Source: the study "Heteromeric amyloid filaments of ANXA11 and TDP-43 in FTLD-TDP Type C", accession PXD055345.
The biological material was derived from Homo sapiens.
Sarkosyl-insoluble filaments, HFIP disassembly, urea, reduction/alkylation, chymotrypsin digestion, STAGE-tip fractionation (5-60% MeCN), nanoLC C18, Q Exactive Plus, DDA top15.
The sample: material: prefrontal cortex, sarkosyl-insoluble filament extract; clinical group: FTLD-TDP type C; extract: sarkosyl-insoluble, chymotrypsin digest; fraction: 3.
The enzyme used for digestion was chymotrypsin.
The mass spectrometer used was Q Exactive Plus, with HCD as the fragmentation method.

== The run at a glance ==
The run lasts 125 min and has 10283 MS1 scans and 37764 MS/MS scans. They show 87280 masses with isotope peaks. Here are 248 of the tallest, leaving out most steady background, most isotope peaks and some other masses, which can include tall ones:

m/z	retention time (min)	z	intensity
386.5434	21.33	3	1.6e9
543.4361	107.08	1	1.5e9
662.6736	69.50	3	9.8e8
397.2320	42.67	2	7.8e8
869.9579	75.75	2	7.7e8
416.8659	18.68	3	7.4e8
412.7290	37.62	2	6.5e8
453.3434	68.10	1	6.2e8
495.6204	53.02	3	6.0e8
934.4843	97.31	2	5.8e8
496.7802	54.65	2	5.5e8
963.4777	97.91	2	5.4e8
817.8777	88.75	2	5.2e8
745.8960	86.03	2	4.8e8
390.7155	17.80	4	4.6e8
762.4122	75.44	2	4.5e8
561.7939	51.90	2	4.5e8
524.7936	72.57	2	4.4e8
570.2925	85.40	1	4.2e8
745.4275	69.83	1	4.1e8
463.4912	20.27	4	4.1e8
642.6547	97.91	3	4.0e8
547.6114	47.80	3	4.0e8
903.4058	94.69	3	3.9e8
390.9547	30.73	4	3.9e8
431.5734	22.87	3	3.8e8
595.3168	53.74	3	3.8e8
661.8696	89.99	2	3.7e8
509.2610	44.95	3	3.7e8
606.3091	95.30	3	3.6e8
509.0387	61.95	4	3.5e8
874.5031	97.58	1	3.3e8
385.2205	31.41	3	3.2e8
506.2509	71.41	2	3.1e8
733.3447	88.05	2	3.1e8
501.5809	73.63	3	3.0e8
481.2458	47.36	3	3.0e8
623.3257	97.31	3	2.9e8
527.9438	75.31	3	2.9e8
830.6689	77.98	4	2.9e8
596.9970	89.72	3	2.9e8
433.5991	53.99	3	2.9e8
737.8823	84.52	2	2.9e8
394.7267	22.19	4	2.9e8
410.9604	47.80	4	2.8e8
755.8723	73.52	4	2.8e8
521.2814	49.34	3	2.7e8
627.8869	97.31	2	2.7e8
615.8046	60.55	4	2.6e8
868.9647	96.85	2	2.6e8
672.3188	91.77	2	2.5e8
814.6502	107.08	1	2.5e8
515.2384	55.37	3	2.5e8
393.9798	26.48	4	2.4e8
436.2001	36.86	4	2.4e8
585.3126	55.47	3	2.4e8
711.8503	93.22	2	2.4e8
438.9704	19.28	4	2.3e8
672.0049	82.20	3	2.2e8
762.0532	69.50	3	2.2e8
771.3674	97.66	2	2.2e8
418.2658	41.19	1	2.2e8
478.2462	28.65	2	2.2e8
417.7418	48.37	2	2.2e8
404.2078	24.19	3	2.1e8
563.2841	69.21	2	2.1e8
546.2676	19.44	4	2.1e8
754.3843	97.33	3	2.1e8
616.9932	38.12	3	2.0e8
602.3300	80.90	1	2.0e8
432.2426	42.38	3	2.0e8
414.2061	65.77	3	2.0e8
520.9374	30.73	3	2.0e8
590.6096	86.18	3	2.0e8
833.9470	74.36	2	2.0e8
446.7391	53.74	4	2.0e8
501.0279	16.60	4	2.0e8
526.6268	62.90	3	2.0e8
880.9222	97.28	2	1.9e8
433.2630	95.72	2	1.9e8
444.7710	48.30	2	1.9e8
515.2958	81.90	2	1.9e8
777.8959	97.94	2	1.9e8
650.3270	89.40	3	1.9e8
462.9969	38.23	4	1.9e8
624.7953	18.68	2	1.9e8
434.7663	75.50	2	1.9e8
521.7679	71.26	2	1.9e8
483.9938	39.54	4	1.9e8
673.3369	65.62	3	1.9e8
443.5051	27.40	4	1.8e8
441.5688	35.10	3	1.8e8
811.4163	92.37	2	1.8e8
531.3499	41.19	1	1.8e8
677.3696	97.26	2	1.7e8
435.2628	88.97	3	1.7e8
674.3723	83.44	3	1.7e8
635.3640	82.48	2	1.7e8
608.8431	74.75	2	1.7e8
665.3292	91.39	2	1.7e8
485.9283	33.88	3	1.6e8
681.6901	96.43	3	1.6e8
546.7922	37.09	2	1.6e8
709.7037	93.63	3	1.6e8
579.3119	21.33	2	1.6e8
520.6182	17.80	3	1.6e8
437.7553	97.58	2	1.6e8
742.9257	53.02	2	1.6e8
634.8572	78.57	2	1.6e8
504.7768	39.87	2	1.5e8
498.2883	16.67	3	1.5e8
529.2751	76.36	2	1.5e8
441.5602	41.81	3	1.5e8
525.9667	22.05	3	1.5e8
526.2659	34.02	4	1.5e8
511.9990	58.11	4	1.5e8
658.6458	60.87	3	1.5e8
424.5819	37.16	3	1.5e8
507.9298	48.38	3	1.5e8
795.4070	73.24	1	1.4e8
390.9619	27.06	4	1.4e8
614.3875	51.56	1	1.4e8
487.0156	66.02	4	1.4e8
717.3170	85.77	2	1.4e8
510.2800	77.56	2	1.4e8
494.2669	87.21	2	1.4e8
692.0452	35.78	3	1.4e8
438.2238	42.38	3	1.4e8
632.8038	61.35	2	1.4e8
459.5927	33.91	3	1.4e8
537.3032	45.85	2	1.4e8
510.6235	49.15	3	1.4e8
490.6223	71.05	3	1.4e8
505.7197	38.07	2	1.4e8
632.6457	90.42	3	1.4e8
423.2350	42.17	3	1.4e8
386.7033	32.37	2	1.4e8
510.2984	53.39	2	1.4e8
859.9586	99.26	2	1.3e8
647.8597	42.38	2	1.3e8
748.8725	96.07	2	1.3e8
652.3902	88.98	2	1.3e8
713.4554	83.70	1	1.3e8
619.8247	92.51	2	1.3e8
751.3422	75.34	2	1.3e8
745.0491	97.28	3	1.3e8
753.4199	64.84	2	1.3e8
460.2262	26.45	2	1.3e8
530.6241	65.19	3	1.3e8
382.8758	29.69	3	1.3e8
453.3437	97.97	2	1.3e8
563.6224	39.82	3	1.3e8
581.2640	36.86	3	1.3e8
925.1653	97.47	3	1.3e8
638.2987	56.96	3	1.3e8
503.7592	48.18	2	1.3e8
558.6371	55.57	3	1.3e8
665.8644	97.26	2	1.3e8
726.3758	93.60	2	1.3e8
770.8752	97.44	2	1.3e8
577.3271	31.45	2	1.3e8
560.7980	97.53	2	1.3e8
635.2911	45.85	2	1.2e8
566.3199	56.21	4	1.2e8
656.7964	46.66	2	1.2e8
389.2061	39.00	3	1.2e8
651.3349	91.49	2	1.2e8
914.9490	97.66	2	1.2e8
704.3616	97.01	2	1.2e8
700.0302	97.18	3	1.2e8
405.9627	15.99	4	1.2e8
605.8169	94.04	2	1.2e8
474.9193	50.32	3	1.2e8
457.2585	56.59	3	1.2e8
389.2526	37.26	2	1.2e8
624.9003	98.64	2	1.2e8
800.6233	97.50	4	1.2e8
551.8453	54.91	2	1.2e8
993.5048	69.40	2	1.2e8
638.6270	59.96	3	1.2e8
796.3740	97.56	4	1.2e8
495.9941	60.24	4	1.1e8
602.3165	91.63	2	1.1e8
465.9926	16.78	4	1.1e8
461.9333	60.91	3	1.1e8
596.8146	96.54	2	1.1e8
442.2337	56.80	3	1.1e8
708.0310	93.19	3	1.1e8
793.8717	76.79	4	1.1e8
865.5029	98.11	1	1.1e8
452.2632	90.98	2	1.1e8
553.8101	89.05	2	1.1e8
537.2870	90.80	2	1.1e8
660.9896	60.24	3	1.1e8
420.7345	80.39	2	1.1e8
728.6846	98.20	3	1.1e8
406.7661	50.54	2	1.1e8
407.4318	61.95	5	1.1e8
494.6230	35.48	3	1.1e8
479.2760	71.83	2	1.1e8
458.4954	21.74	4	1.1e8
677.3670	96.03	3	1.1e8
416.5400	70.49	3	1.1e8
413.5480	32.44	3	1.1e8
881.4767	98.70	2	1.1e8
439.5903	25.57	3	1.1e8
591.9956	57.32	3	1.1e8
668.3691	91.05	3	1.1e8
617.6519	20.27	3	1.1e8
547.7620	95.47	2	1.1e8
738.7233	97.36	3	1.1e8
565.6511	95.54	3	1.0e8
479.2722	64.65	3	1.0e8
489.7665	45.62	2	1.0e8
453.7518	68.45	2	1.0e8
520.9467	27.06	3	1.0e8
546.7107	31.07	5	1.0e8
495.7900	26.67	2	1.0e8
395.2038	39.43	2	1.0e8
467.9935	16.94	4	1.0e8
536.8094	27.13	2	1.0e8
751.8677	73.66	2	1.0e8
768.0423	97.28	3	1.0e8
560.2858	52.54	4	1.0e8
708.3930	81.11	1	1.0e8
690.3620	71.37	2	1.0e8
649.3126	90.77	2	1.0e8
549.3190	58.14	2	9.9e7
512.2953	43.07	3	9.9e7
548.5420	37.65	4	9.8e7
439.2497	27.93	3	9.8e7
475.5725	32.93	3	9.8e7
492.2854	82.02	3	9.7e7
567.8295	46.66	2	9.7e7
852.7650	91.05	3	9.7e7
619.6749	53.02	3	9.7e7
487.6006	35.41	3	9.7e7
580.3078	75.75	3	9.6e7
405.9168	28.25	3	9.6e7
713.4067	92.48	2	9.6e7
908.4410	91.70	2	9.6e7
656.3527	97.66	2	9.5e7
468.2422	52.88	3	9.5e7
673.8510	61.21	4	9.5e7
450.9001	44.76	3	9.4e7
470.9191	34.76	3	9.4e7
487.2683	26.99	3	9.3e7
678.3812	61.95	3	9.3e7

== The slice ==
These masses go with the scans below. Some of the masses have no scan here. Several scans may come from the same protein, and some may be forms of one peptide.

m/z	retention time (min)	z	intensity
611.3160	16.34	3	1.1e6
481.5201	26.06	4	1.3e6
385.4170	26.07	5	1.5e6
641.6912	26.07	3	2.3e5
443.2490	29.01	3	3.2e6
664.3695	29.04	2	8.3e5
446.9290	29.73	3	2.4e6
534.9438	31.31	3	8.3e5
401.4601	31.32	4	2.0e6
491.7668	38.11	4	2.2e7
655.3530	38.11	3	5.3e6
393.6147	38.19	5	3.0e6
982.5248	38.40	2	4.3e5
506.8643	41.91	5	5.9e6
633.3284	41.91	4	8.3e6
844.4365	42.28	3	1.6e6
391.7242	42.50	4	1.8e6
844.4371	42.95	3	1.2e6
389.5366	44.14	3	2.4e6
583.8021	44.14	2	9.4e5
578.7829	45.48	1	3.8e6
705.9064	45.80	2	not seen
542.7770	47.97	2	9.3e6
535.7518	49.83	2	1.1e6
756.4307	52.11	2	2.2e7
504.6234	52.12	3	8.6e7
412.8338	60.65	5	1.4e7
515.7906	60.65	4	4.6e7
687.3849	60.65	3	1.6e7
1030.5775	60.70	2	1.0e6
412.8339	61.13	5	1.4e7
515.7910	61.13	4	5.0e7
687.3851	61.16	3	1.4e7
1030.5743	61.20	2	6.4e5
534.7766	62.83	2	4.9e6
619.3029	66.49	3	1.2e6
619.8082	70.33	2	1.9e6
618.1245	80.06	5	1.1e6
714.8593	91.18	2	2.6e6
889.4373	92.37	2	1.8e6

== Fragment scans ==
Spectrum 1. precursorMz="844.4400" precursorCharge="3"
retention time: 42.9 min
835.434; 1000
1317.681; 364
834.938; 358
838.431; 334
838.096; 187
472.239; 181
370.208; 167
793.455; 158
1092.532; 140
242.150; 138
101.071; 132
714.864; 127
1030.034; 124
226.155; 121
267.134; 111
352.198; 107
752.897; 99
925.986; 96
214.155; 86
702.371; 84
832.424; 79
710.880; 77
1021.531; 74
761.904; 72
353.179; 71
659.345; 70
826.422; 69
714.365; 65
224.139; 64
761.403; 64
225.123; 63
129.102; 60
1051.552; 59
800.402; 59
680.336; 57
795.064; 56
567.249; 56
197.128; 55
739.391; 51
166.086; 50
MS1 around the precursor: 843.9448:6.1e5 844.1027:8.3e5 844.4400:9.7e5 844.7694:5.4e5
Peak assignments: imm Q = 101.071 | y4 = 472.239 | b5 = 567.249 | b6 = 680.336 | precursor-H2O^3 = 838.096 | precursor-NH3^3 = 838.431 | y15^2 = 925.986 | b17^2 = 1030.034
Leading candidate: ESVNHIHQHDIVHRDLKPENL as its M+1 isotope
Confidence: tentative
From: Calcium/calmodulin-dependent protein kinase type II subunit gamma (CAMK2G, Q13555), if the peptide is right

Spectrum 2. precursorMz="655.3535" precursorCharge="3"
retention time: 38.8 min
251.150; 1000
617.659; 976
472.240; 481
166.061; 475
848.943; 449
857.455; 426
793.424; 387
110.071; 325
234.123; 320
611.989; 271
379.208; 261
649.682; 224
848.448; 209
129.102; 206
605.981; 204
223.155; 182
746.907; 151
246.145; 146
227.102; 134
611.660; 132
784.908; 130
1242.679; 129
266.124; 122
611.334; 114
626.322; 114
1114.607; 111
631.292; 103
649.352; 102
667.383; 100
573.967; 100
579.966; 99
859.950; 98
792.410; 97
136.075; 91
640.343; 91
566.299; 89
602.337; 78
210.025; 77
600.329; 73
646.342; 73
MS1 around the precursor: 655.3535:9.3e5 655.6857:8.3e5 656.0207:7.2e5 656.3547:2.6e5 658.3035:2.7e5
Peak assignments: imm H = 110.071 | a2 = 223.155 | internal PE = 227.102 | y2 = 246.145 | b2 = 251.150 | internal HQ = 266.124 | b3 = 379.208 | y4 = 472.240 | y5 = 600.329 | y15^3 = 617.659 | b10^2 = 626.322 | b5 = 631.292 | precursor-H2O^3 = 649.352 | precursor-NH3^3 = 649.682 | y11^2 = 667.383 | b12^2 = 746.907 | y13-NH3^2 = 784.908 | y13^2 = 793.424 | y14-H2O^2 = 848.448 | y14-NH3^2 = 848.943 | y14^2 = 857.455 | b14^2 = 859.950
Leading candidate: IHQHDIVHRDLKPENL
Confidence: fairly confident
From: Calcium/calmodulin-dependent protein kinase type II subunit gamma (CAMK2G, Q13555)

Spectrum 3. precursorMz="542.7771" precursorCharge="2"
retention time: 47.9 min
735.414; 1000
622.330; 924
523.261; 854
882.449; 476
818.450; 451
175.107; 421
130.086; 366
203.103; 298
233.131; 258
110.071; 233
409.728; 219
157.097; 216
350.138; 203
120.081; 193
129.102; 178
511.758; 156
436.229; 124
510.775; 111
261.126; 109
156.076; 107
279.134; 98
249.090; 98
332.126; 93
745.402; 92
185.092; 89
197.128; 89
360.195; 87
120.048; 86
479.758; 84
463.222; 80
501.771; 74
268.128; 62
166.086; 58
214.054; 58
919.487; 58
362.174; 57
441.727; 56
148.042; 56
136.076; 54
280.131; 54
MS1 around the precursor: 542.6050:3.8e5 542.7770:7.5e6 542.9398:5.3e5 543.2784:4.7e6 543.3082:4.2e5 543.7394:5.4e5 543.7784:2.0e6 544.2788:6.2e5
Peak assignments: imm F = 120.081 | y1 = 166.086 | a2 = 175.107 | b2-H2O = 185.092 | b2 = 203.103 | internal M(+15.99)L-CO = 233.131 | internal TM(+15.99) = 249.090 | internal M(+15.99)L = 261.126 | y2 = 280.131 | b3-H2O = 332.126 | b3 = 350.138 | internal M(+15.99)LV = 360.195 | internal TM(+15.99)L = 362.174 | y7-CH4SO^2 = 409.728 | y3 = 436.229 | y7^2 = 441.727 | b4 = 463.222 | precursor-CH4SO^2 = 510.775 | y4 = 523.261 | y5 = 622.330 | y6 = 735.414 | y7-CH4SO = 818.450 | y7 = 882.449
Leading candidate: TTM(+15.99)LVSRNF
Confidence: confident
From: Calcium/calmodulin-dependent protein kinase type II subunit gamma (CAMK2G, Q13555)

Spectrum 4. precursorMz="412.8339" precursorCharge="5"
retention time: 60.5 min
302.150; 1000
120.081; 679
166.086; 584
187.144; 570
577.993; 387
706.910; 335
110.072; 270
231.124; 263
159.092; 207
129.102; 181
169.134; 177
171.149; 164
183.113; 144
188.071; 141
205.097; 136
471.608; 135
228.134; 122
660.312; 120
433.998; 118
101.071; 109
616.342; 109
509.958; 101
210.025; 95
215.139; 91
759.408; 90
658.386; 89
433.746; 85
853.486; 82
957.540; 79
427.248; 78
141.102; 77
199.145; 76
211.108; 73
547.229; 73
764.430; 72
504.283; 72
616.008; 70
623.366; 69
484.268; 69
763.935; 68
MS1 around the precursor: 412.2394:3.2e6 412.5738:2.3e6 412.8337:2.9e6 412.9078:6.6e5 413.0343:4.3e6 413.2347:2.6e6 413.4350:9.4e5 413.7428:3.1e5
Peak assignments: imm Q = 101.071 | imm H = 110.072 | imm W = 159.092 | a2 = 187.144 | y1 = 205.097 | b2 = 215.139 | y2 = 302.150 | y15^3 = 577.993 | y16^3 = 616.008 | y16^3 13C = 616.342
Leading candidate: TINPAKRITADQALKHPW
Confidence: tentative
From: Calcium/calmodulin-dependent protein kinase type II subunit gamma (CAMK2G, Q13555), if the peptide is right

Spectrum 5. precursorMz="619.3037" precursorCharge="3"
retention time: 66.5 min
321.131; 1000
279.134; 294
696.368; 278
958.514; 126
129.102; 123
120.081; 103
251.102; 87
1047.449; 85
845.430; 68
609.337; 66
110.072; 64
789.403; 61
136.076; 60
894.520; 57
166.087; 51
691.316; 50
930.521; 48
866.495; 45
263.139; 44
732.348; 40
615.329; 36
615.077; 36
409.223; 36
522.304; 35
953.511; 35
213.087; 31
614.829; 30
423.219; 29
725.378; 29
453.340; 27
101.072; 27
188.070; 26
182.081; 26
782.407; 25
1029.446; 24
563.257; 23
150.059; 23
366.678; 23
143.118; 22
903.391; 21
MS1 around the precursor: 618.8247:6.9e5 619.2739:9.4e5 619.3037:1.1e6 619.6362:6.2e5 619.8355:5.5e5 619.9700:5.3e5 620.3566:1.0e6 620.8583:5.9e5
Peak assignments: imm Q = 101.072 | imm F = 120.081 | imm Y = 136.076 | y1 = 166.087 | a2 = 251.102 | y3 = 409.223 | y4 = 522.304 | b4 = 563.257 | y5 = 609.337 | b5 = 691.316 | y6 = 696.368 | y13^2 = 725.378 | y14^2 = 789.403 | b7 = 903.391 | y9 = 953.511 | b9-H2O = 1029.446 | b9 = 1047.449
Leading candidate: DYQRQPDSGISSIRSF
Confidence: confident
From: Dolichyl-diphosphooligosaccharide--protein glycosyltransferase subunit 1 (RPN1, P04843)

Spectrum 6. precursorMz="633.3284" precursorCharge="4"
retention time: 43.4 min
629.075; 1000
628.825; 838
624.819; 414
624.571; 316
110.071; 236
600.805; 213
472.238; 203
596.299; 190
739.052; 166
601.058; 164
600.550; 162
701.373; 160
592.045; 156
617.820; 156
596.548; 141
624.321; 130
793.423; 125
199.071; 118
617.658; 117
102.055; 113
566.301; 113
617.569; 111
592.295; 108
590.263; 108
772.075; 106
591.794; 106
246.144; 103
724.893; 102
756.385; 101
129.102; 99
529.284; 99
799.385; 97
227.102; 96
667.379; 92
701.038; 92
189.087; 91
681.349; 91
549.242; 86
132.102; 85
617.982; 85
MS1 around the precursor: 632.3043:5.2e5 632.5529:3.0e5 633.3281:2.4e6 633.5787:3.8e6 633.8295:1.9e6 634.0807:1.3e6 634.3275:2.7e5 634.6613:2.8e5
Against scan 2, the neutral mass is about 566.25 Da heavier. The peaks in common include that scan's y2, y4, y11^2, y13^2 and y15^3.
Peak assignments: a1 = 102.055 | imm H = 110.071 | y1 = 132.102 | a2 = 189.087 | b2-H2O = 199.071 | internal PE = 227.102 | y2 = 246.144 | y4 = 472.238 | y13^3 = 529.284 | b5-H2O = 549.242 | b10-H2O^2 = 590.263 | y15^3 = 617.658 | precursor-H2O^4 = 628.825 | precursor-NH3^4 = 629.075 | y11^2 = 667.379 | y17^3 = 701.038 | y17^3 13C = 701.373 | y12^2 = 724.893 | y18^3 = 739.052 | y19^3 = 772.075 | y13^2 = 793.423 | b7-H2O = 799.385
Leading candidate: ESVNHIHQHDIVHRDLKPENL
Confidence: confident
From: Calcium/calmodulin-dependent protein kinase type II subunit gamma (CAMK2G, Q13555)

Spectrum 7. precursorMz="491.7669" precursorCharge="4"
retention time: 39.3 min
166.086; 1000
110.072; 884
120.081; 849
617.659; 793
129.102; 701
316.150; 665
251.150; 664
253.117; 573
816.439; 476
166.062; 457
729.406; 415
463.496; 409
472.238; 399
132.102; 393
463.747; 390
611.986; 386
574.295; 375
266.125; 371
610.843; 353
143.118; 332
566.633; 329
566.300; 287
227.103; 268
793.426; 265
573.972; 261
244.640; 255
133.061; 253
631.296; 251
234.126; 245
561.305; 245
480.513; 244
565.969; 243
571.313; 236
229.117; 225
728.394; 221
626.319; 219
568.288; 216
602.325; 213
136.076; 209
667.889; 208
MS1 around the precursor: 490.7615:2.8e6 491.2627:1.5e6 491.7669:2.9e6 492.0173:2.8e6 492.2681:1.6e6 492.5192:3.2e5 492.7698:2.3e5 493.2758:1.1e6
The same neutral mass as scan 2, in a different charge state and at about the same time. The peaks in common include that scan's b2, b5, b10^2, y4, y13^2 and y15^3.
Peak assignments: imm H = 110.072 | y1 = 132.102 | y2-NH3 = 229.117 | b2 = 251.150 | b5^2 = 316.150 | y15^4 = 463.496 | y15^4 13C = 463.747 | y4 = 472.238 | y9^2 = 561.305 | y10-NH3^2 = 602.325 | y10^2 = 610.843 | y15^3 = 617.659 | b10^2 = 626.319 | b5 = 631.296 | y13^2 = 793.426
Leading candidate: IHQHDIVHRDLKPENL
Confidence: confident
From: Calcium/calmodulin-dependent protein kinase type II subunit gamma (CAMK2G, Q13555)

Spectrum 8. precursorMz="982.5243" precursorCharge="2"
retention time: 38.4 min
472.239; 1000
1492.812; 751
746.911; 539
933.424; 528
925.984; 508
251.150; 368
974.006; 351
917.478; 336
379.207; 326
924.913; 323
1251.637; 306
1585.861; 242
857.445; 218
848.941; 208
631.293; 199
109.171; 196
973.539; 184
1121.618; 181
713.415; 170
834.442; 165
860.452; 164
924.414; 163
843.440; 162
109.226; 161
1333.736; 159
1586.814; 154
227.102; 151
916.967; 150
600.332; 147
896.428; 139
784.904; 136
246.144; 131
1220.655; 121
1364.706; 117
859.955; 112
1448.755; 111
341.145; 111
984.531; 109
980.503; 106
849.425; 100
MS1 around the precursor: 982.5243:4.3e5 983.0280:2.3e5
The same neutral mass as scan 7, in a different charge state. Recurring here: scan 7's b2, b5 and y4.
Peak assignments: internal PE = 227.102 | y2 = 246.144 | b2 = 251.150 | internal PEN = 341.145 | b3 = 379.207 | y4 = 472.239 | y5 = 600.332 | b5 = 631.293 | y6 = 713.415 | b12^2 = 746.911 | y13-NH3^2 = 784.904 | b7 = 843.440 | y14-NH3^2 = 848.941 | y14^2 = 857.445 | b14^2 = 859.955 | b14^2 13C = 860.452 | b15^2 = 916.967 | y15-NH3^2 = 917.478 | y15^2 = 925.984 | precursor-H2O^2 = 973.539 | precursor-NH3^2 = 974.006 | b8 = 980.503 | y8 = 984.531 | y9 = 1121.618 | y10 = 1220.655 | b10 = 1251.637 | y11 = 1333.736 | b11 = 1364.706 | b12 = 1492.812 | y13 = 1585.861
Leading candidate: IHQHDIVHRDLKPENL
Confidence: confident
From: Calcium/calmodulin-dependent protein kinase type II subunit gamma (CAMK2G, Q13555)

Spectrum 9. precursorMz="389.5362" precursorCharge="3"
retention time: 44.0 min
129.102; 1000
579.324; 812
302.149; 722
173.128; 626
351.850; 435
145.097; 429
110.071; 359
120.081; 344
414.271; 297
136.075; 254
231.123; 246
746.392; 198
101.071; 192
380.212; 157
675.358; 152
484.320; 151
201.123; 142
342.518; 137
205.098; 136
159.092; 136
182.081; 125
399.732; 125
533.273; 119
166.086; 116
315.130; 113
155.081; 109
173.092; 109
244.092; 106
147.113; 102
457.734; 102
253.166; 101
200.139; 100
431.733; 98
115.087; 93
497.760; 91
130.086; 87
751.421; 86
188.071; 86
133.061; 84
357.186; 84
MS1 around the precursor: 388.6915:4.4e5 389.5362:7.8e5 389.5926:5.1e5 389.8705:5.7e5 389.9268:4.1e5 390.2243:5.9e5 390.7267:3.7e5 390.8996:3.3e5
Peak assignments: imm Q = 101.071 | imm H = 110.071 | a2 = 145.097 | b2-H2O = 155.081 | imm W = 159.092 | b2 = 173.092 | y1 = 205.098 | y2 = 302.149 | internal ADQ = 315.130 | y7-NH3^2 = 431.733 | y8^2 = 497.760 | y9^2 = 533.273 | y6 = 751.421
Leading candidate: TADQALKHPW
Confidence: confident
From: Calcium/calmodulin-dependent protein kinase type II subunit gamma (CAMK2G, Q13555)

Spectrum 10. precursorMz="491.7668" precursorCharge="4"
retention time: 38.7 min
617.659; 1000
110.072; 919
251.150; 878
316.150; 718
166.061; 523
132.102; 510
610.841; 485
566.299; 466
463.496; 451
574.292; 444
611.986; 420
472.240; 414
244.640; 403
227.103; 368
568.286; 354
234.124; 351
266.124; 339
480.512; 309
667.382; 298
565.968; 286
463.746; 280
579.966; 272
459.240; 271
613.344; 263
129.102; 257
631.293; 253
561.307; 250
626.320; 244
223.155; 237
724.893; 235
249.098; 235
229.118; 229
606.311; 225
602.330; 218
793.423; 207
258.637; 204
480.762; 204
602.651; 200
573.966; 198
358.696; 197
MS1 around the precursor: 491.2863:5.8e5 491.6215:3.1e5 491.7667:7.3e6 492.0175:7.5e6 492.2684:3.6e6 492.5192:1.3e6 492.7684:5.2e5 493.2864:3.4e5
The same precursor as scan 7. Shared peaks include that scan's b10^2, y1, y4, y9^2, y10^2, y13^2, y15^3 and y15^4.
Peak assignments: imm H = 110.072 | y1 = 132.102 | a2 = 223.155 | internal PE = 227.103 | y2-NH3 = 229.118 | b2 = 251.150 | b4^2 = 258.637 | internal HQ = 266.124 | b5^2 = 316.150 | y15^4 = 463.496 | y15^4 13C = 463.746 | y4 = 472.240 | y9^2 = 561.307 | y10-NH3^2 = 602.330 | y10^2 = 610.841 | y15^3 = 617.659 | b10^2 = 626.320 | b5 = 631.293 | y11^2 = 667.382 | y12^2 = 724.893 | y13^2 = 793.423
Leading candidate: IHQHDIVHRDLKPENL
Confidence: confident
From: Calcium/calmodulin-dependent protein kinase type II subunit gamma (CAMK2G, Q13555)

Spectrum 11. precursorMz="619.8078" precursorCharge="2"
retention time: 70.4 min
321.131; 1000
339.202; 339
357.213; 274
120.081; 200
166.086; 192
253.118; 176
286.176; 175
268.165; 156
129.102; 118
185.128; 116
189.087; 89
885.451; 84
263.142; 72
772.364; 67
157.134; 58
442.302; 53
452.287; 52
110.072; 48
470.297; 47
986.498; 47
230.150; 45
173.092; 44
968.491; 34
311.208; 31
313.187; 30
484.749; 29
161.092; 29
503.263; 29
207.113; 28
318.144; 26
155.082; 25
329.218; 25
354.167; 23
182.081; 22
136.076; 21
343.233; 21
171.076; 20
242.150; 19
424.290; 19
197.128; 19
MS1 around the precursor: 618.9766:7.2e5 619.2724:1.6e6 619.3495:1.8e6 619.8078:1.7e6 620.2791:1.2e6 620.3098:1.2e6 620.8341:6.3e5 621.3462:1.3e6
Peak assignments: imm F = 120.081 | y1 = 166.086 | b2 = 230.150 | y2 = 253.118 | internal PGL = 268.165 | b3 = 343.233 | y3 = 354.167 | b9-H2O^2 = 484.749 | b4 = 503.263 | b7 = 772.364 | b8 = 885.451 | b9-H2O = 968.491 | b9 = 986.498
Leading candidate: TKIC(+57.02)DPGLTSF
Confidence: confident
From: Calcium/calmodulin-dependent protein kinase type II subunit gamma (CAMK2G, Q13555)

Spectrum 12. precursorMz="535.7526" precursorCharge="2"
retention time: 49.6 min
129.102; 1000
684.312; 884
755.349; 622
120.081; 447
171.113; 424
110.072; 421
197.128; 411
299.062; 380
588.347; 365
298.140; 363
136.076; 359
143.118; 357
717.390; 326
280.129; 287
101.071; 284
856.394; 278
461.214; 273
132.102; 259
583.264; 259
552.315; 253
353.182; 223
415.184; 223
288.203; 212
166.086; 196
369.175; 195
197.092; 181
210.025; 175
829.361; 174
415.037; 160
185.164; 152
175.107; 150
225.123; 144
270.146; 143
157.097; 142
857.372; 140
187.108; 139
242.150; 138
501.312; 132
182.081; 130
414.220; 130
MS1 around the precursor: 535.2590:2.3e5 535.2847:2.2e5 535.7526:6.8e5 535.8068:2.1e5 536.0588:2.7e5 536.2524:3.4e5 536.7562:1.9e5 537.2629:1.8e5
Peak assignments: imm F = 120.081 | y1 = 166.086 | a2 = 187.108 | b2-H2O = 197.092 | b3-H2O = 298.140 | b4-H2O = 369.175 | y4 = 583.264 | y5 = 684.312 | y6 = 755.349 | y7 = 856.394
Leading candidate: (+42.01)-ATTATC(+57.02)TRF
Confidence: confident
From: Calcium/calmodulin-dependent protein kinase type II subunit gamma (CAMK2G, Q13555)

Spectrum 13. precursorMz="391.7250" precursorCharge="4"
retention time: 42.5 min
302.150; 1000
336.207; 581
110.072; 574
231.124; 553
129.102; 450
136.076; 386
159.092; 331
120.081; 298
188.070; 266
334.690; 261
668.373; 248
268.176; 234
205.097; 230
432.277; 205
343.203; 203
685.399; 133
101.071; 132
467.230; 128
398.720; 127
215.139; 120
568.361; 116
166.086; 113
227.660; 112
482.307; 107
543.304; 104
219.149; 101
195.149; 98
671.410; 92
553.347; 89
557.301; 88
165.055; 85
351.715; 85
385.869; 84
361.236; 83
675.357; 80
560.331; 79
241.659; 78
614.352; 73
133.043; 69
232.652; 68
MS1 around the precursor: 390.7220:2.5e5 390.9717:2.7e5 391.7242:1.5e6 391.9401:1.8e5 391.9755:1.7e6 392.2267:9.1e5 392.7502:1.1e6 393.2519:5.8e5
Peak assignments: imm Q = 101.071 | imm H = 110.072 | imm W = 159.092 | y1 = 205.097 | internal IT = 215.139 | b4-NH3^2 = 241.659 | b2-NH3 = 268.176 | y2 = 302.150 | b6-NH3^2 = 334.690 | b6^2 = 343.203 | b7-NH3^2 = 398.720 | b4-NH3 = 482.307 | b5-NH3 = 553.347 | b6-NH3 = 668.373 | b6 = 685.399
Leading candidate: KRITADQALKHPW
Confidence: fairly confident
From: Calcium/calmodulin-dependent protein kinase type II subunit gamma (CAMK2G, Q13555)

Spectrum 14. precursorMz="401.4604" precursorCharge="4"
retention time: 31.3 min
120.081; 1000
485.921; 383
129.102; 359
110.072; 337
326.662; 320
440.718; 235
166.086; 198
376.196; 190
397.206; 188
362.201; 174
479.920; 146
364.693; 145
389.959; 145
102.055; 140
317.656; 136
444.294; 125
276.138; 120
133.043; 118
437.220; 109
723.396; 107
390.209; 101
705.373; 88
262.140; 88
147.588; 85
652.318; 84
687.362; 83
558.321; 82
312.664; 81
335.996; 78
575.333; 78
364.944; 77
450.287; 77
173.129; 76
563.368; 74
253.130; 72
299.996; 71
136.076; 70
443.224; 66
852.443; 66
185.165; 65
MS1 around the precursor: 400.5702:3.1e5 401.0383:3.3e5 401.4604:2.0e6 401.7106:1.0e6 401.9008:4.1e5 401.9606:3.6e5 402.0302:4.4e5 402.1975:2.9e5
Peak assignments: imm E = 102.055 | imm H = 110.072 | imm F = 120.081 | imm C(cam) = 133.043 | b2^2 = 147.588 | y1 = 166.086 | b4^2 = 276.138 | b5-H2O^2 = 317.656 | b5^2 = 326.662 | y5^2 = 362.201 | b6^2 = 376.196 | precursor-NH3^4 = 397.206 | b10^3 = 437.220 | b7^2 = 440.718 | y3 = 450.287 | b11^3 = 479.920 | internal C(+57.02)LRK = 558.321 | y4 = 563.368 | b5 = 652.318 | y5 = 723.396 | y6 = 852.443
Leading candidate: HRQETVEC(+57.02)LRKF
Confidence: confident
From: Calcium/calmodulin-dependent protein kinase type II subunit gamma (CAMK2G, Q13555)

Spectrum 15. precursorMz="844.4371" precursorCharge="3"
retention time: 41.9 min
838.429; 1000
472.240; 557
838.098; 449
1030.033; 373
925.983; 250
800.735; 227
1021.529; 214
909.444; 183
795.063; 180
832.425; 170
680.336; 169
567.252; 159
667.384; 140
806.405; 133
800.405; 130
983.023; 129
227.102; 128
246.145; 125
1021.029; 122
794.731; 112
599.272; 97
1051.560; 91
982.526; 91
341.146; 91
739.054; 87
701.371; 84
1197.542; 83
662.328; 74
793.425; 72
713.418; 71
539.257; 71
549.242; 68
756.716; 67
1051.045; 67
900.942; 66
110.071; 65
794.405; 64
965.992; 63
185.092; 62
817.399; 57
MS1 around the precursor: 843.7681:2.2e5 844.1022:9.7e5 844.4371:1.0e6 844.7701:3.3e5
Peak assignments: imm H = 110.071 | internal PE = 227.102 | y2 = 246.145 | internal PEN = 341.146 | y4 = 472.240 | a5 = 539.257 | b5-H2O = 549.242 | b5 = 567.252 | b10^2 = 599.272 | b6-H2O = 662.328 | y11^2 = 667.384 | b6 = 680.336 | y6 = 713.418 | y18^3 = 739.054 | y13^2 = 793.425 | b7 = 817.399 | precursor-H2O^3 = 838.098 | precursor-NH3^3 = 838.429 | b15^2 = 909.444 | y15^2 = 925.983 | b16^2 = 965.992 | y16^2 = 982.526 | y16^2 13C = 983.023 | b17-H2O^2 = 1021.029 | b17-H2O^2 13C = 1021.529 | b17^2 = 1030.033 | b10 = 1197.542
Leading candidate: ESVNHIHQHDIVHRDLKPENL as its M+1 isotope
Confidence: confident
From: Calcium/calmodulin-dependent protein kinase type II subunit gamma (CAMK2G, Q13555)

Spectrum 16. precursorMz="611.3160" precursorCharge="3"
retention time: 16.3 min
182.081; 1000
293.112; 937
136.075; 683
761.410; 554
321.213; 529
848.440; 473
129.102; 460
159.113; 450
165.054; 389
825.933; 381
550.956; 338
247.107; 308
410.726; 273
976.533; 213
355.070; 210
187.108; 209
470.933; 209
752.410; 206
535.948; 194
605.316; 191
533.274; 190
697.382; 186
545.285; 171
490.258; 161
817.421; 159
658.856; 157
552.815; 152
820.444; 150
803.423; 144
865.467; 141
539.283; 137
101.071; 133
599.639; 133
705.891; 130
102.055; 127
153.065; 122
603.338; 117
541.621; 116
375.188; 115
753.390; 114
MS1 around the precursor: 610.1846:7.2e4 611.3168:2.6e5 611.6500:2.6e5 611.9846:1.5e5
Peak assignments: imm Q = 101.071 | imm E = 102.055 | imm Y = 136.075 | a2 = 159.113 | y1 = 182.081 | b2 = 187.108 | y2-H2O = 293.112 | b6^2 = 375.188 | b9^2 = 552.815 | b10^2 = 603.338 | precursor-H2O^3 = 605.316 | b12^2 = 697.382 | b13-H2O^2 = 752.410 | b13^2 = 761.410 | b14-NH3^2 = 817.421 | a7 = 820.444 | b14^2 = 825.933 | b7 = 848.440 | b8 = 976.533
Leading candidate: SVVRRC(+47.98)VKKTSTQEY
Confidence: leaning
From: Calcium/calmodulin-dependent protein kinase type II subunit gamma (CAMK2G, Q13555), if the peptide is right

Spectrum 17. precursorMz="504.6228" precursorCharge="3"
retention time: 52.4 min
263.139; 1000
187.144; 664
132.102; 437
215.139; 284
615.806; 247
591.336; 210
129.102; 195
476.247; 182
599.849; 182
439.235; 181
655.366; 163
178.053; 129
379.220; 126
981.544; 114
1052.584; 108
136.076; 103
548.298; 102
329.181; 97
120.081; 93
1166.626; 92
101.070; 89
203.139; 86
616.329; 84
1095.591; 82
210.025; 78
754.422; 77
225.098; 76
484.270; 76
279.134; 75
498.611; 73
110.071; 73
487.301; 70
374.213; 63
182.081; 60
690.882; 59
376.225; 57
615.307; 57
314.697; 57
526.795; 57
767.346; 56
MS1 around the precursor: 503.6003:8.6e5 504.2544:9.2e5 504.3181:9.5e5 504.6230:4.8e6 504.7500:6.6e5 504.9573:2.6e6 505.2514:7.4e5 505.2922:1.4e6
Peak assignments: imm Q = 101.070 | y1 = 132.102 | a2 = 187.144 | y2 = 203.139 | b2 = 215.139 | b3 = 329.181 | b11^2 = 591.336 | b12^2 = 655.366 | b13^2 = 690.882
Leading candidate: TINPAKRITADQAL
Confidence: fairly confident
From: Calcium/calmodulin-dependent protein kinase type II subunit gamma (CAMK2G, Q13555)

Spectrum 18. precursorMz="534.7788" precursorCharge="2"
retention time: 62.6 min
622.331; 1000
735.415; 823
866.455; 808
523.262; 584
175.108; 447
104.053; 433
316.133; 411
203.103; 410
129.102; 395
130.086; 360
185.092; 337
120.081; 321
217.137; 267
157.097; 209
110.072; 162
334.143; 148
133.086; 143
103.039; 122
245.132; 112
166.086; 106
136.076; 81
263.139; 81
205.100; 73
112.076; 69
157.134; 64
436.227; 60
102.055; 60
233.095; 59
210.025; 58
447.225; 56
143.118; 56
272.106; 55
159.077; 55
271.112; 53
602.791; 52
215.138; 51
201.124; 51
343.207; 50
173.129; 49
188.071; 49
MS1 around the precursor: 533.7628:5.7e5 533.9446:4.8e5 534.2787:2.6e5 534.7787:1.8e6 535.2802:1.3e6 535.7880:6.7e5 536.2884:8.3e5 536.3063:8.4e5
Compared with scan 3, this peptide measures about 16.00 Da lighter. The peaks in common include that scan's b2, y1, y3, y4, y5 and y6. Shifted by that mass: scan 3's b3 to 334.143, b4 to 447.225, y7 to 866.455.
Peak assignments: imm M = 104.053 | imm F = 120.081 | y1 = 166.086 | a2 = 175.108 | b2-H2O = 185.092 | b2 = 203.103 | internal TM-CO = 205.100 | internal ML-CO = 217.137 | internal TM = 233.095 | internal ML = 245.132 | b3-H2O = 316.133 | b3 = 334.143 | internal VSR = 343.207 | y3 = 436.227 | b4 = 447.225 | y4 = 523.262 | y5 = 622.331 | y6 = 735.415 | y7 = 866.455
Leading candidate: TTMLVSRNF
Confidence: confident
From: Calcium/calmodulin-dependent protein kinase type II subunit gamma (CAMK2G, Q13555)

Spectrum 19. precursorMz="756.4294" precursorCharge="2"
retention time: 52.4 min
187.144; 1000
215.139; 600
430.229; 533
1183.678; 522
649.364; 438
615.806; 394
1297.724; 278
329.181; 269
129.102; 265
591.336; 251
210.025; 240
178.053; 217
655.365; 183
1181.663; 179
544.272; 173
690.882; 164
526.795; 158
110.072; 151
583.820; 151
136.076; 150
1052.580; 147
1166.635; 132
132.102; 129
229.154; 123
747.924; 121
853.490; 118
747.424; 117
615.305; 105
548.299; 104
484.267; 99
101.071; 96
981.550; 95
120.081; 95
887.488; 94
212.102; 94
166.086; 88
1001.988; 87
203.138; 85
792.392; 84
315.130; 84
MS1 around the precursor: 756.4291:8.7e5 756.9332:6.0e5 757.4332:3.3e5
Same neutral mass as scan 17, in a different charge state and at about the same time. Shared peaks include that scan's b2, b3, b11^2, b12^2, b13^2, y1 and y2.
Peak assignments: imm Q = 101.071 | y1 = 132.102 | a2 = 187.144 | y2 = 203.138 | internal NP = 212.102 | b2 = 215.139 | internal ADQ = 315.130 | b3 = 329.181 | b11^2 = 591.336 | y12^2 = 649.364 | b12^2 = 655.365 | b13^2 = 690.882 | precursor-H2O^2 = 747.424 | precursor-NH3^2 = 747.924 | y8 = 887.488 | b11 = 1181.663 | y11 = 1183.678 | y12 = 1297.724
Leading candidate: TINPAKRITADQAL
Confidence: fairly confident
From: Calcium/calmodulin-dependent protein kinase type II subunit gamma (CAMK2G, Q13555)

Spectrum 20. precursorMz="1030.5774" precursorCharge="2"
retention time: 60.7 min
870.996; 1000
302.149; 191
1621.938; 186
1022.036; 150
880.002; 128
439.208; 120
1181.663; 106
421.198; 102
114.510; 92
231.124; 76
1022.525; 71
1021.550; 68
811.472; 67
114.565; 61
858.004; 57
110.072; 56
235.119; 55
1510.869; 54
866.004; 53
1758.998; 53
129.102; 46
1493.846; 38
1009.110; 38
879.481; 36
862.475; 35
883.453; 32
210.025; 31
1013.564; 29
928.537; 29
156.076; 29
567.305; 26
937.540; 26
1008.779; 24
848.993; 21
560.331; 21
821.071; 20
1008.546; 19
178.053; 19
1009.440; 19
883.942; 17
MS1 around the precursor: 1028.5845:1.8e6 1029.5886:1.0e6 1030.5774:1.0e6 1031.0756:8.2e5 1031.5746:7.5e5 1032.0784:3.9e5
Peak assignments: imm H = 110.072 | internal HP = 235.119 | y2 = 302.149 | y3-H2O = 421.198 | y3 = 439.208 | y4 = 567.305 | b15^2 = 811.472 | b16-H2O^2 = 870.996 | y7 = 879.481 | b16^2 = 880.002 | b17^2 = 928.537 | b11 = 1181.663 | b14 = 1493.846 | b15 = 1621.938 | b16 = 1758.998
Leading candidate: TINPAKRITADQALKHPW
Confidence: fairly confident
From: Calcium/calmodulin-dependent protein kinase type II subunit gamma (CAMK2G, Q13555)

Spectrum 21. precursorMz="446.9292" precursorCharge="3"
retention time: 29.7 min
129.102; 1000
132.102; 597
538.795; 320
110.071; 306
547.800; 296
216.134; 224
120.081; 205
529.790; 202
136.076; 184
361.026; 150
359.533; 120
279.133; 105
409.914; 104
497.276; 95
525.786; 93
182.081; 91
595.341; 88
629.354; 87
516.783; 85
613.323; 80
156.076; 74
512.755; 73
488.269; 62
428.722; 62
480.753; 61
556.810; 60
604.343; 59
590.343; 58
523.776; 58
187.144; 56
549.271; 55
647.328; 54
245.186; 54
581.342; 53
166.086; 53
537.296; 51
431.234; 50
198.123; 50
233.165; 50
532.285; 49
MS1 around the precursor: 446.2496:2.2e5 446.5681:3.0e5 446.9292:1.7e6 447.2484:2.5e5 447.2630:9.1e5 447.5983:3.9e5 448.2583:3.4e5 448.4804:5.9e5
Peak assignments: imm H = 110.071 | y1 = 132.102 | b2-H2O = 198.123 | b2 = 216.134 | y2 = 245.186 | b9-H2O^2 = 488.269 | b9^2 = 497.276 | b10-H2O^2 = 538.795 | b10^2 = 547.800 | b11-H2O^2 = 595.341 | b11^2 = 604.343
Leading candidate: SKNSKPIHTTIL
Confidence: fairly confident
From: Calcium/calmodulin-dependent protein kinase type II subunit gamma (CAMK2G, Q13555)

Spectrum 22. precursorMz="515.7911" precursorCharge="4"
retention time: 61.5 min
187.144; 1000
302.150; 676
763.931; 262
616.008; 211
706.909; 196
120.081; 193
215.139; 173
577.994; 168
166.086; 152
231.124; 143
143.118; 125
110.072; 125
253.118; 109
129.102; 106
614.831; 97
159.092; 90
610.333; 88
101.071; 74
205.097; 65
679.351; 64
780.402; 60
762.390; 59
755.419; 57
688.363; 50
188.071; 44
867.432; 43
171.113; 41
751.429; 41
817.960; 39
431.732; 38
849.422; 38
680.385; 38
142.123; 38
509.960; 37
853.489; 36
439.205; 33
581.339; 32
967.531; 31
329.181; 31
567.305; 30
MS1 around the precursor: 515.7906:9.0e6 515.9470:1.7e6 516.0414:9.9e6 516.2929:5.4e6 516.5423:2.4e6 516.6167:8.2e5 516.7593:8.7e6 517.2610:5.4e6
Same neutral mass as scan 20, in a different charge state. Recurring here: scan 20's y2, y3 and y4.
Peak assignments: imm Q = 101.071 | imm H = 110.072 | imm W = 159.092 | a2 = 187.144 | y1 = 205.097 | b2 = 215.139 | y2 = 302.150 | b3 = 329.181 | y7-NH3^2 = 431.732 | y3 = 439.205 | y4 = 567.305 | y15^3 = 577.994 | y16^3 = 616.008 | y5 = 680.385 | y6 = 751.429 | y14^2 = 817.960
Leading candidate: TINPAKRITADQALKHPW
Confidence: confident
From: Calcium/calmodulin-dependent protein kinase type II subunit gamma (CAMK2G, Q13555)

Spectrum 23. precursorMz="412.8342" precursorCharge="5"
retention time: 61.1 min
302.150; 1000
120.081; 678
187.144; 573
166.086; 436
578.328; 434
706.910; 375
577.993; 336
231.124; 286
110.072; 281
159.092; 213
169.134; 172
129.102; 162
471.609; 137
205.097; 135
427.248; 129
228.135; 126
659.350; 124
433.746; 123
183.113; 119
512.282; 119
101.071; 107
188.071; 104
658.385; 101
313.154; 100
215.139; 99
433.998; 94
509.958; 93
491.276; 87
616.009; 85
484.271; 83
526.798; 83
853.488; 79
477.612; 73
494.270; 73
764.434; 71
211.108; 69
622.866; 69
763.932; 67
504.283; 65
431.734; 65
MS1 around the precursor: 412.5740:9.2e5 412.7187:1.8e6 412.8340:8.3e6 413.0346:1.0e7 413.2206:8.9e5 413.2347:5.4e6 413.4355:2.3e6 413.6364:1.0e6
Same neutral mass as scan 22, in a different charge state and at about the same time. Recurring here: that scan's b2, y1, y2, y15^3 and y16^3.
Peak assignments: imm Q = 101.071 | imm H = 110.072 | imm W = 159.092 | a2 = 187.144 | y1 = 205.097 | b2 = 215.139 | y2 = 302.150 | y7-NH3^2 = 431.734 | y15^3 = 577.993 | y15^3 13C = 578.328 | y16^3 = 616.009 | b7-NH3 = 764.434
Leading candidate: TINPAKRITADQALKHPW
Confidence: tentative
From: Calcium/calmodulin-dependent protein kinase type II subunit gamma (CAMK2G, Q13555), if the peptide is right

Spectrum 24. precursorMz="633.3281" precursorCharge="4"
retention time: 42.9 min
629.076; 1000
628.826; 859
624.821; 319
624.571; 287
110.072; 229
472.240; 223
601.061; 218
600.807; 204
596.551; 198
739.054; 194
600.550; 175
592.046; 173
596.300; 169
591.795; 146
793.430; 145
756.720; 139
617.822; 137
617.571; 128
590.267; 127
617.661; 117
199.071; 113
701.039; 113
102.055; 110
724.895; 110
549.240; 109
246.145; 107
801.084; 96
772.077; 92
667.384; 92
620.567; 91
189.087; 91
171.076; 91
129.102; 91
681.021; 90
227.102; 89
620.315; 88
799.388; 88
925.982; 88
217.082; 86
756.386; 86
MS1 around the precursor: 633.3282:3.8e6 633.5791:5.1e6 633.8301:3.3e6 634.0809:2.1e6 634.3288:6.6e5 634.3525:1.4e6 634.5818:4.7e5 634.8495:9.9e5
Same precursor as scan 6. The peaks in common include that scan's y4, y11^2, y12^2, y13^2, y15^3, y17^3, y18^3 and y19^3.
Peak assignments: a1 = 102.055 | imm H = 110.072 | a2 = 189.087 | b2-H2O = 199.071 | b2 = 217.082 | internal PE = 227.102 | y2 = 246.145 | y4 = 472.240 | b5-H2O = 549.240 | b10-H2O^2 = 590.267 | y15^3 = 617.661 | precursor-H2O^4 = 628.826 | precursor-NH3^4 = 629.076 | y11^2 = 667.384 | y17^3 = 701.039 | y12^2 = 724.895 | y18^3 = 739.054 | y19^3 = 772.077 | y13^2 = 793.430 | b7-H2O = 799.388 | y20^3 = 801.084 | y15^2 = 925.982
Leading candidate: ESVNHIHQHDIVHRDLKPENL
Confidence: confident
From: Calcium/calmodulin-dependent protein kinase type II subunit gamma (CAMK2G, Q13555)

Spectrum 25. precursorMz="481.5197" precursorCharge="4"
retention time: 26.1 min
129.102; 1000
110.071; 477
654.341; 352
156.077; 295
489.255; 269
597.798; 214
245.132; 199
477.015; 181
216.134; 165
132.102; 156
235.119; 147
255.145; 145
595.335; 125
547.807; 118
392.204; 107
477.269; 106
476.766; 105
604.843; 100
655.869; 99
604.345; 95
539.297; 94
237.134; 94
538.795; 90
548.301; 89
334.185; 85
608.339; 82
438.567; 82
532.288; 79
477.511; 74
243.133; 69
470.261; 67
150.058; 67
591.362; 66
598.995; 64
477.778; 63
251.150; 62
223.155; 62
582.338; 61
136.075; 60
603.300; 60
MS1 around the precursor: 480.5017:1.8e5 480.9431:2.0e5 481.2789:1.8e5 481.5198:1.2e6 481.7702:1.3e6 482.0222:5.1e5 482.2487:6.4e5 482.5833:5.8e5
Peak assignments: imm H = 110.071 | y1 = 156.077 | b2 = 216.134 | internal IH-CO = 223.155 | internal PH = 235.119 | y2-H2O = 237.134 | y4^2 = 245.132 | internal IH = 251.150 | y2 = 255.145 | internal PHV = 334.185 | y3 = 392.204 | precursor-H2O^4 = 477.015 | precursor-H2O^4 13C = 477.269 | y4 = 489.255 | b10-H2O^2 = 538.795 | b10-H2O^2 13C = 539.297 | b11-H2O^2 = 595.335 | y5 = 603.300 | b11^2 = 604.345 | b11^2 13C = 604.843
Leading candidate: SKNSKPIHTTILNPHVH
Confidence: confident
From: Calcium/calmodulin-dependent protein kinase type II subunit gamma (CAMK2G, Q13555)

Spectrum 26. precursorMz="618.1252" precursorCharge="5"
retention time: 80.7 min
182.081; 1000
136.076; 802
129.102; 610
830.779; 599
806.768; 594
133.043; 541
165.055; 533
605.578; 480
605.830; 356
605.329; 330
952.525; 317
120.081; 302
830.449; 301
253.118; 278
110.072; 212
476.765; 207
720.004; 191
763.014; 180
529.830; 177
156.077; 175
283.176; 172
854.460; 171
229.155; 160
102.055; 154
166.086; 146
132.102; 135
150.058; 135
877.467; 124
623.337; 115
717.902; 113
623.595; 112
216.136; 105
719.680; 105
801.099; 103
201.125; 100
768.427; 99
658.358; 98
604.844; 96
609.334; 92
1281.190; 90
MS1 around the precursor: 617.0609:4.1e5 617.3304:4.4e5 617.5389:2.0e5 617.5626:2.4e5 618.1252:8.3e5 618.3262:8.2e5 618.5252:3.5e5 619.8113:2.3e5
Peak assignments: imm E = 102.055 | imm H = 110.072 | imm C(cam) = 133.043 | imm Y = 136.076 | y1 = 182.081 | b2 = 216.136 | y2 = 253.118 | b13^2 = 717.902 | b21^3 = 768.427 | b22^3 = 806.768 | b23^3 = 830.449 | b23^3 13C = 830.779
Leading candidate: SKNSKPIHTTILNPHVHVIGEDAAC(+57.02)IAY as its M+1 isotope
Confidence: fairly confident
From: Calcium/calmodulin-dependent protein kinase type II subunit gamma (CAMK2G, Q13555)

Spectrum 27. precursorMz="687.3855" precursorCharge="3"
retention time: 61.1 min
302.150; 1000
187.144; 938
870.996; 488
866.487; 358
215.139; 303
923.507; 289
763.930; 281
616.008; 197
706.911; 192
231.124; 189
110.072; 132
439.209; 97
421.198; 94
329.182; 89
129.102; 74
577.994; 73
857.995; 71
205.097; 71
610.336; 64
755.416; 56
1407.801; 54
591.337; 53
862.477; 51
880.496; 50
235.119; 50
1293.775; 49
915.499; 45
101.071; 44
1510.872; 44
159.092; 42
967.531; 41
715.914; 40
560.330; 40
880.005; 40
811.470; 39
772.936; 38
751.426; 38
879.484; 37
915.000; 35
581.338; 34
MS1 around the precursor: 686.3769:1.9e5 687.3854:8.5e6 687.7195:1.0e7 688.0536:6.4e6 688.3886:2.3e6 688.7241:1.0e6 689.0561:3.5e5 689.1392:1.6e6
The same neutral mass as scan 22, at another charge and at about the same time. Shared peaks include that scan's b2, b3, y1, y2, y3, y6, y15^3 and y16^3.
Peak assignments: imm Q = 101.071 | imm H = 110.072 | imm W = 159.092 | a2 = 187.144 | y1 = 205.097 | b2 = 215.139 | internal HP = 235.119 | y2 = 302.150 | b3 = 329.182 | y3-H2O = 421.198 | y3 = 439.209 | y15^3 = 577.994 | b11^2 = 591.337 | y16^3 = 616.008 | y6 = 751.426 | b15^2 = 811.470 | y15^2 = 866.487 | b16-H2O^2 = 870.996 | y7 = 879.484 | b16^2 = 880.005 | y16-NH3^2 = 915.000 | y16-NH3^2 13C = 915.499 | y16^2 = 923.507
Leading candidate: TINPAKRITADQALKHPW
Confidence: fairly confident
From: Calcium/calmodulin-dependent protein kinase type II subunit gamma (CAMK2G, Q13555)

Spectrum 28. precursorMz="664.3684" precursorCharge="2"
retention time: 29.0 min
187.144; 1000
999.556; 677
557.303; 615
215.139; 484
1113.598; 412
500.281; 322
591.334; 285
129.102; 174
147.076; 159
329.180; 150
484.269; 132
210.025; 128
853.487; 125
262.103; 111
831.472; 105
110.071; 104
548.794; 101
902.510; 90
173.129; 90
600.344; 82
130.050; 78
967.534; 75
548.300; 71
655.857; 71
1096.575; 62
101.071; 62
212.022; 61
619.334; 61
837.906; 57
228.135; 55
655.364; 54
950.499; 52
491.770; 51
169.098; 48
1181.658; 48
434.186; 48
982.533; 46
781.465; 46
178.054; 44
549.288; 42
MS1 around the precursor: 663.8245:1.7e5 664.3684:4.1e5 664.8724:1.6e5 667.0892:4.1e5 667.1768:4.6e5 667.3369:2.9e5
Against scan 19, the neutral mass is about 184.12 Da lighter. Shared peaks include scan 19's b2, b3, b11 and b11^2. Shifted by that mass, divided by the ion's charge: scan 19's y11 to 999.556 (y9 here), y12 to 1113.598 (y10 here), y12^2 to 557.303 (y10^2 here).
Peak assignments: imm Q = 101.071 | y1-NH3 = 130.050 | y1 = 147.076 | internal PA = 169.098 | a2 = 187.144 | b2 = 215.139 | internal IN = 228.135 | y2 = 262.103 | b3 = 329.180 | y4 = 434.186 | y9-NH3^2 = 491.770 | y9^2 = 500.281 | y10-H2O^2 = 548.300 | y10-NH3^2 = 548.794 | y10^2 = 557.303 | b11^2 = 591.334 | precursor-H2O^2 = 655.364 | precursor-NH3^2 = 655.857 | b7 = 781.465 | y7 = 831.472 | y8 = 902.510 | y9-NH3 = 982.533 | y9 = 999.556 | y10-NH3 = 1096.575 | y10 = 1113.598 | b11 = 1181.658
Leading candidate: TINPAKRITADQ
Confidence: confident
From: Calcium/calmodulin-dependent protein kinase type II subunit gamma (CAMK2G, Q13555)

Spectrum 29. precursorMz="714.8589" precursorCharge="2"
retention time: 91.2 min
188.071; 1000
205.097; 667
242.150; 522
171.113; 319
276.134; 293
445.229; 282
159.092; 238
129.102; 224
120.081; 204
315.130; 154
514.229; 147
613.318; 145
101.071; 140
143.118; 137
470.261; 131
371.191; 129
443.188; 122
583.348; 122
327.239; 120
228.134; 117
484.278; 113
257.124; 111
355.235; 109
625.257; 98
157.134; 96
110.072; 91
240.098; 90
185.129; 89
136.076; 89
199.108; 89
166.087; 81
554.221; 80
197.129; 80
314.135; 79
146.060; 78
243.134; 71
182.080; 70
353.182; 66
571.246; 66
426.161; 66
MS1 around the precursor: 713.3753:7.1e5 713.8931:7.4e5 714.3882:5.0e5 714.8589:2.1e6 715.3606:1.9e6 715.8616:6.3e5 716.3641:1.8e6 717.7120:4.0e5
Peak assignments: imm Q = 101.071 | a2 = 143.118 | imm W = 159.092 | b2 = 171.113 | y1 = 205.097 | b3 = 242.150 | y2 = 276.134 | internal QGE = 315.130 | a4 = 327.239 | b4 = 355.235 | internal QGEQ = 443.188 | internal IEVQ = 470.261 | b5 = 484.278 | b6 = 583.348
Leading candidate: GLAIEVQGEQQAW
Confidence: confident
From: Calcium/calmodulin-dependent protein kinase type II subunit gamma (CAMK2G, Q13555)

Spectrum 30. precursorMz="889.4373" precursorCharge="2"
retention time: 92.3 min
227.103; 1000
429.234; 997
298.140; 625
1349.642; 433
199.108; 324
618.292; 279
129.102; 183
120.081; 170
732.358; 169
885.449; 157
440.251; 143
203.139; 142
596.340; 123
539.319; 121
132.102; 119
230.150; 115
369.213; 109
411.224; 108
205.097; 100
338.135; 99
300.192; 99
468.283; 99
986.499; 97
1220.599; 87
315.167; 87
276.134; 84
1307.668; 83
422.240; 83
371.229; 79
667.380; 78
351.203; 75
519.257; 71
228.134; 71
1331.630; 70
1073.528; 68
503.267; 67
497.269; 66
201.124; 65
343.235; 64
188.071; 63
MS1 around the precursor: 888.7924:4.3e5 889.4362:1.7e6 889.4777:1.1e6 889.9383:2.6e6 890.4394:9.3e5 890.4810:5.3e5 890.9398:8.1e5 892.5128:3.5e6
Against scan 11, the neutral mass is about 539.26 Da heavier. The peaks in common include scan 11's b2, b3, b4, b8 and b9.
Peak assignments: imm F = 120.081 | y1 = 132.102 | internal EP-CO = 199.108 | y2 = 203.139 | internal EP = 227.103 | b2 = 230.150 | internal PEA = 298.140 | b3 = 343.235 | internal PGLT = 369.213 | y4-H2O = 411.224 | y4 = 429.234 | b4 = 503.267 | b5 = 618.292 | b8 = 885.449 | b9 = 986.499 | b10 = 1073.528 | b11 = 1220.599 | b12-H2O = 1331.630 | b12 = 1349.642
Leading candidate: TKIC(+57.02)DPGLTSFEPEAL
Confidence: confident
From: Calcium/calmodulin-dependent protein kinase type II subunit gamma (CAMK2G, Q13555)

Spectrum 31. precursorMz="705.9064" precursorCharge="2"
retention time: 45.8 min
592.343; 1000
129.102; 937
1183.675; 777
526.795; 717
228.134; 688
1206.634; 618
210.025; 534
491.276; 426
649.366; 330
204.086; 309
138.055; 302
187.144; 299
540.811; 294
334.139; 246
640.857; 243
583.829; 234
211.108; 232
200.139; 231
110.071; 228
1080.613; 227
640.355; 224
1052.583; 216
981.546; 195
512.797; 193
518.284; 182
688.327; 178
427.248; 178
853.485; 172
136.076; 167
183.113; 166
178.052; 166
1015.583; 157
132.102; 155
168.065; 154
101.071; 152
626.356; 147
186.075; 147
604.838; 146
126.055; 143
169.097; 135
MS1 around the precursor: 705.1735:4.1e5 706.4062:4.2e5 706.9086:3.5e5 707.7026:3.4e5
Compared with scan 19, this peptide measures about 101.05 Da lighter. Shared peaks include that scan's y1, y11 and y12^2. Moved by the same mass, divided by the ion's charge: scan 19's b3 to 228.134 (b2 here), b11 to 1080.613 (b10 here), b11^2 to 540.811 (b10^2 here), b12^2 to 604.838 (b11^2 here), b13^2 to 640.355 (b12^2 here).
Peak assignments: imm Q = 101.071 | y1 = 132.102 | internal PA = 169.097 | a2 = 200.139 | b2-NH3 = 211.108 | b2 = 228.134 | b10^2 = 540.811 | y11-NH3^2 = 583.829 | y11^2 = 592.343 | b11^2 = 604.838 | b12^2 = 640.355 | y12-NH3^2 = 640.857 | y12^2 = 649.366 | y9 = 1015.583 | b10 = 1080.613 | y11 = 1183.675
Leading candidate: INPAKRITADQAL
Confidence: confident
From: Calcium/calmodulin-dependent protein kinase type II subunit gamma (CAMK2G, Q13555)

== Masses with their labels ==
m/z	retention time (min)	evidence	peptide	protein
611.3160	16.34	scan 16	SVVRRC(+47.98)VKKTSTQEY (uncertain)	CAMK2G, if the peptide is right
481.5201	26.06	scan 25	SKNSKPIHTTILNPHVH	CAMK2G
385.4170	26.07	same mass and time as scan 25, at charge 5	SKNSKPIHTTILNPHVH	CAMK2G
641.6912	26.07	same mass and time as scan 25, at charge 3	SKNSKPIHTTILNPHVH	CAMK2G
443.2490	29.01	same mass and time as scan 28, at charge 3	TINPAKRITADQ	CAMK2G
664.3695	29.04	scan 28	TINPAKRITADQ	CAMK2G
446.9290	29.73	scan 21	SKNSKPIHTTIL	CAMK2G
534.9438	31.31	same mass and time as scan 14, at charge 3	HRQETVEC(+57.02)LRKF	CAMK2G
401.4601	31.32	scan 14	HRQETVEC(+57.02)LRKF	CAMK2G
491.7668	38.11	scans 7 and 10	IHQHDIVHRDLKPENL	CAMK2G
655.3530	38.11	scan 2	IHQHDIVHRDLKPENL	CAMK2G
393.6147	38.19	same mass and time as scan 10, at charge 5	IHQHDIVHRDLKPENL	CAMK2G
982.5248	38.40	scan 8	IHQHDIVHRDLKPENL	CAMK2G
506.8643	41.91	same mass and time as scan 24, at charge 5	ESVNHIHQHDIVHRDLKPENL	CAMK2G
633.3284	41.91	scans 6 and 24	ESVNHIHQHDIVHRDLKPENL	CAMK2G
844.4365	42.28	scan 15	ESVNHIHQHDIVHRDLKPENL as its M+1 isotope	CAMK2G
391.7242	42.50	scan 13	KRITADQALKHPW	CAMK2G
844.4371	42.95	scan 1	ESVNHIHQHDIVHRDLKPENL as its M+1 isotope (uncertain)	CAMK2G, if the peptide is right
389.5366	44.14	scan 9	TADQALKHPW	CAMK2G
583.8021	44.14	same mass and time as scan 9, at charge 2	TADQALKHPW	CAMK2G
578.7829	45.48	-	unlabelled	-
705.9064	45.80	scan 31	INPAKRITADQAL	CAMK2G
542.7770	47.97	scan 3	TTM(+15.99)LVSRNF	CAMK2G
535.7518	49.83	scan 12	(+42.01)-ATTATC(+57.02)TRF	CAMK2G
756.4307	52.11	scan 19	TINPAKRITADQAL	CAMK2G
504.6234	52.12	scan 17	TINPAKRITADQAL	CAMK2G
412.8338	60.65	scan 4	TINPAKRITADQALKHPW (uncertain)	CAMK2G, if the peptide is right
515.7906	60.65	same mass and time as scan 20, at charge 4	TINPAKRITADQALKHPW	CAMK2G
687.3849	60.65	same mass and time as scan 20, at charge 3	TINPAKRITADQALKHPW	CAMK2G
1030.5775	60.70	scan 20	TINPAKRITADQALKHPW	CAMK2G
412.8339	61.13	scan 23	TINPAKRITADQALKHPW (uncertain)	CAMK2G, if the peptide is right
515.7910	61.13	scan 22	TINPAKRITADQALKHPW	CAMK2G
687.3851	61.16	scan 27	TINPAKRITADQALKHPW	CAMK2G
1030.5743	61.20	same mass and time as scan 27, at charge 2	TINPAKRITADQALKHPW	CAMK2G
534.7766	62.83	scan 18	TTMLVSRNF	CAMK2G
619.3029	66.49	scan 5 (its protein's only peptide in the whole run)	DYQRQPDSGISSIRSF	RPN1 (rests on one peptide)
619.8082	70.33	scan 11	TKIC(+57.02)DPGLTSF	CAMK2G
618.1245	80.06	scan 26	SKNSKPIHTTILNPHVHVIGEDAAC(+57.02)IAY as its M+1 isotope	CAMK2G
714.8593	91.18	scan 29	GLAIEVQGEQQAW	CAMK2G
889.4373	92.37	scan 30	TKIC(+57.02)DPGLTSFEPEAL	CAMK2G

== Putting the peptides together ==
- Scans 2, 3, 6, 7, 8, 9, 10, 11, 12, 13, 14, 15, 17, 18, 19, 20, 21, 22, 24, 25, 26, 27, 28, 29, 30 and 31: 17 peptides of Calcium/calmodulin-dependent protein kinase type II subunit gamma (CAMK2G, Q13555). These scans cover residues 2-10, 122-142, 159-171, 254-271, 283-294, 306-314, 450-465 and 484-511 of its 558 residues. Scans 1, 4, 16 and 23 may belong here too.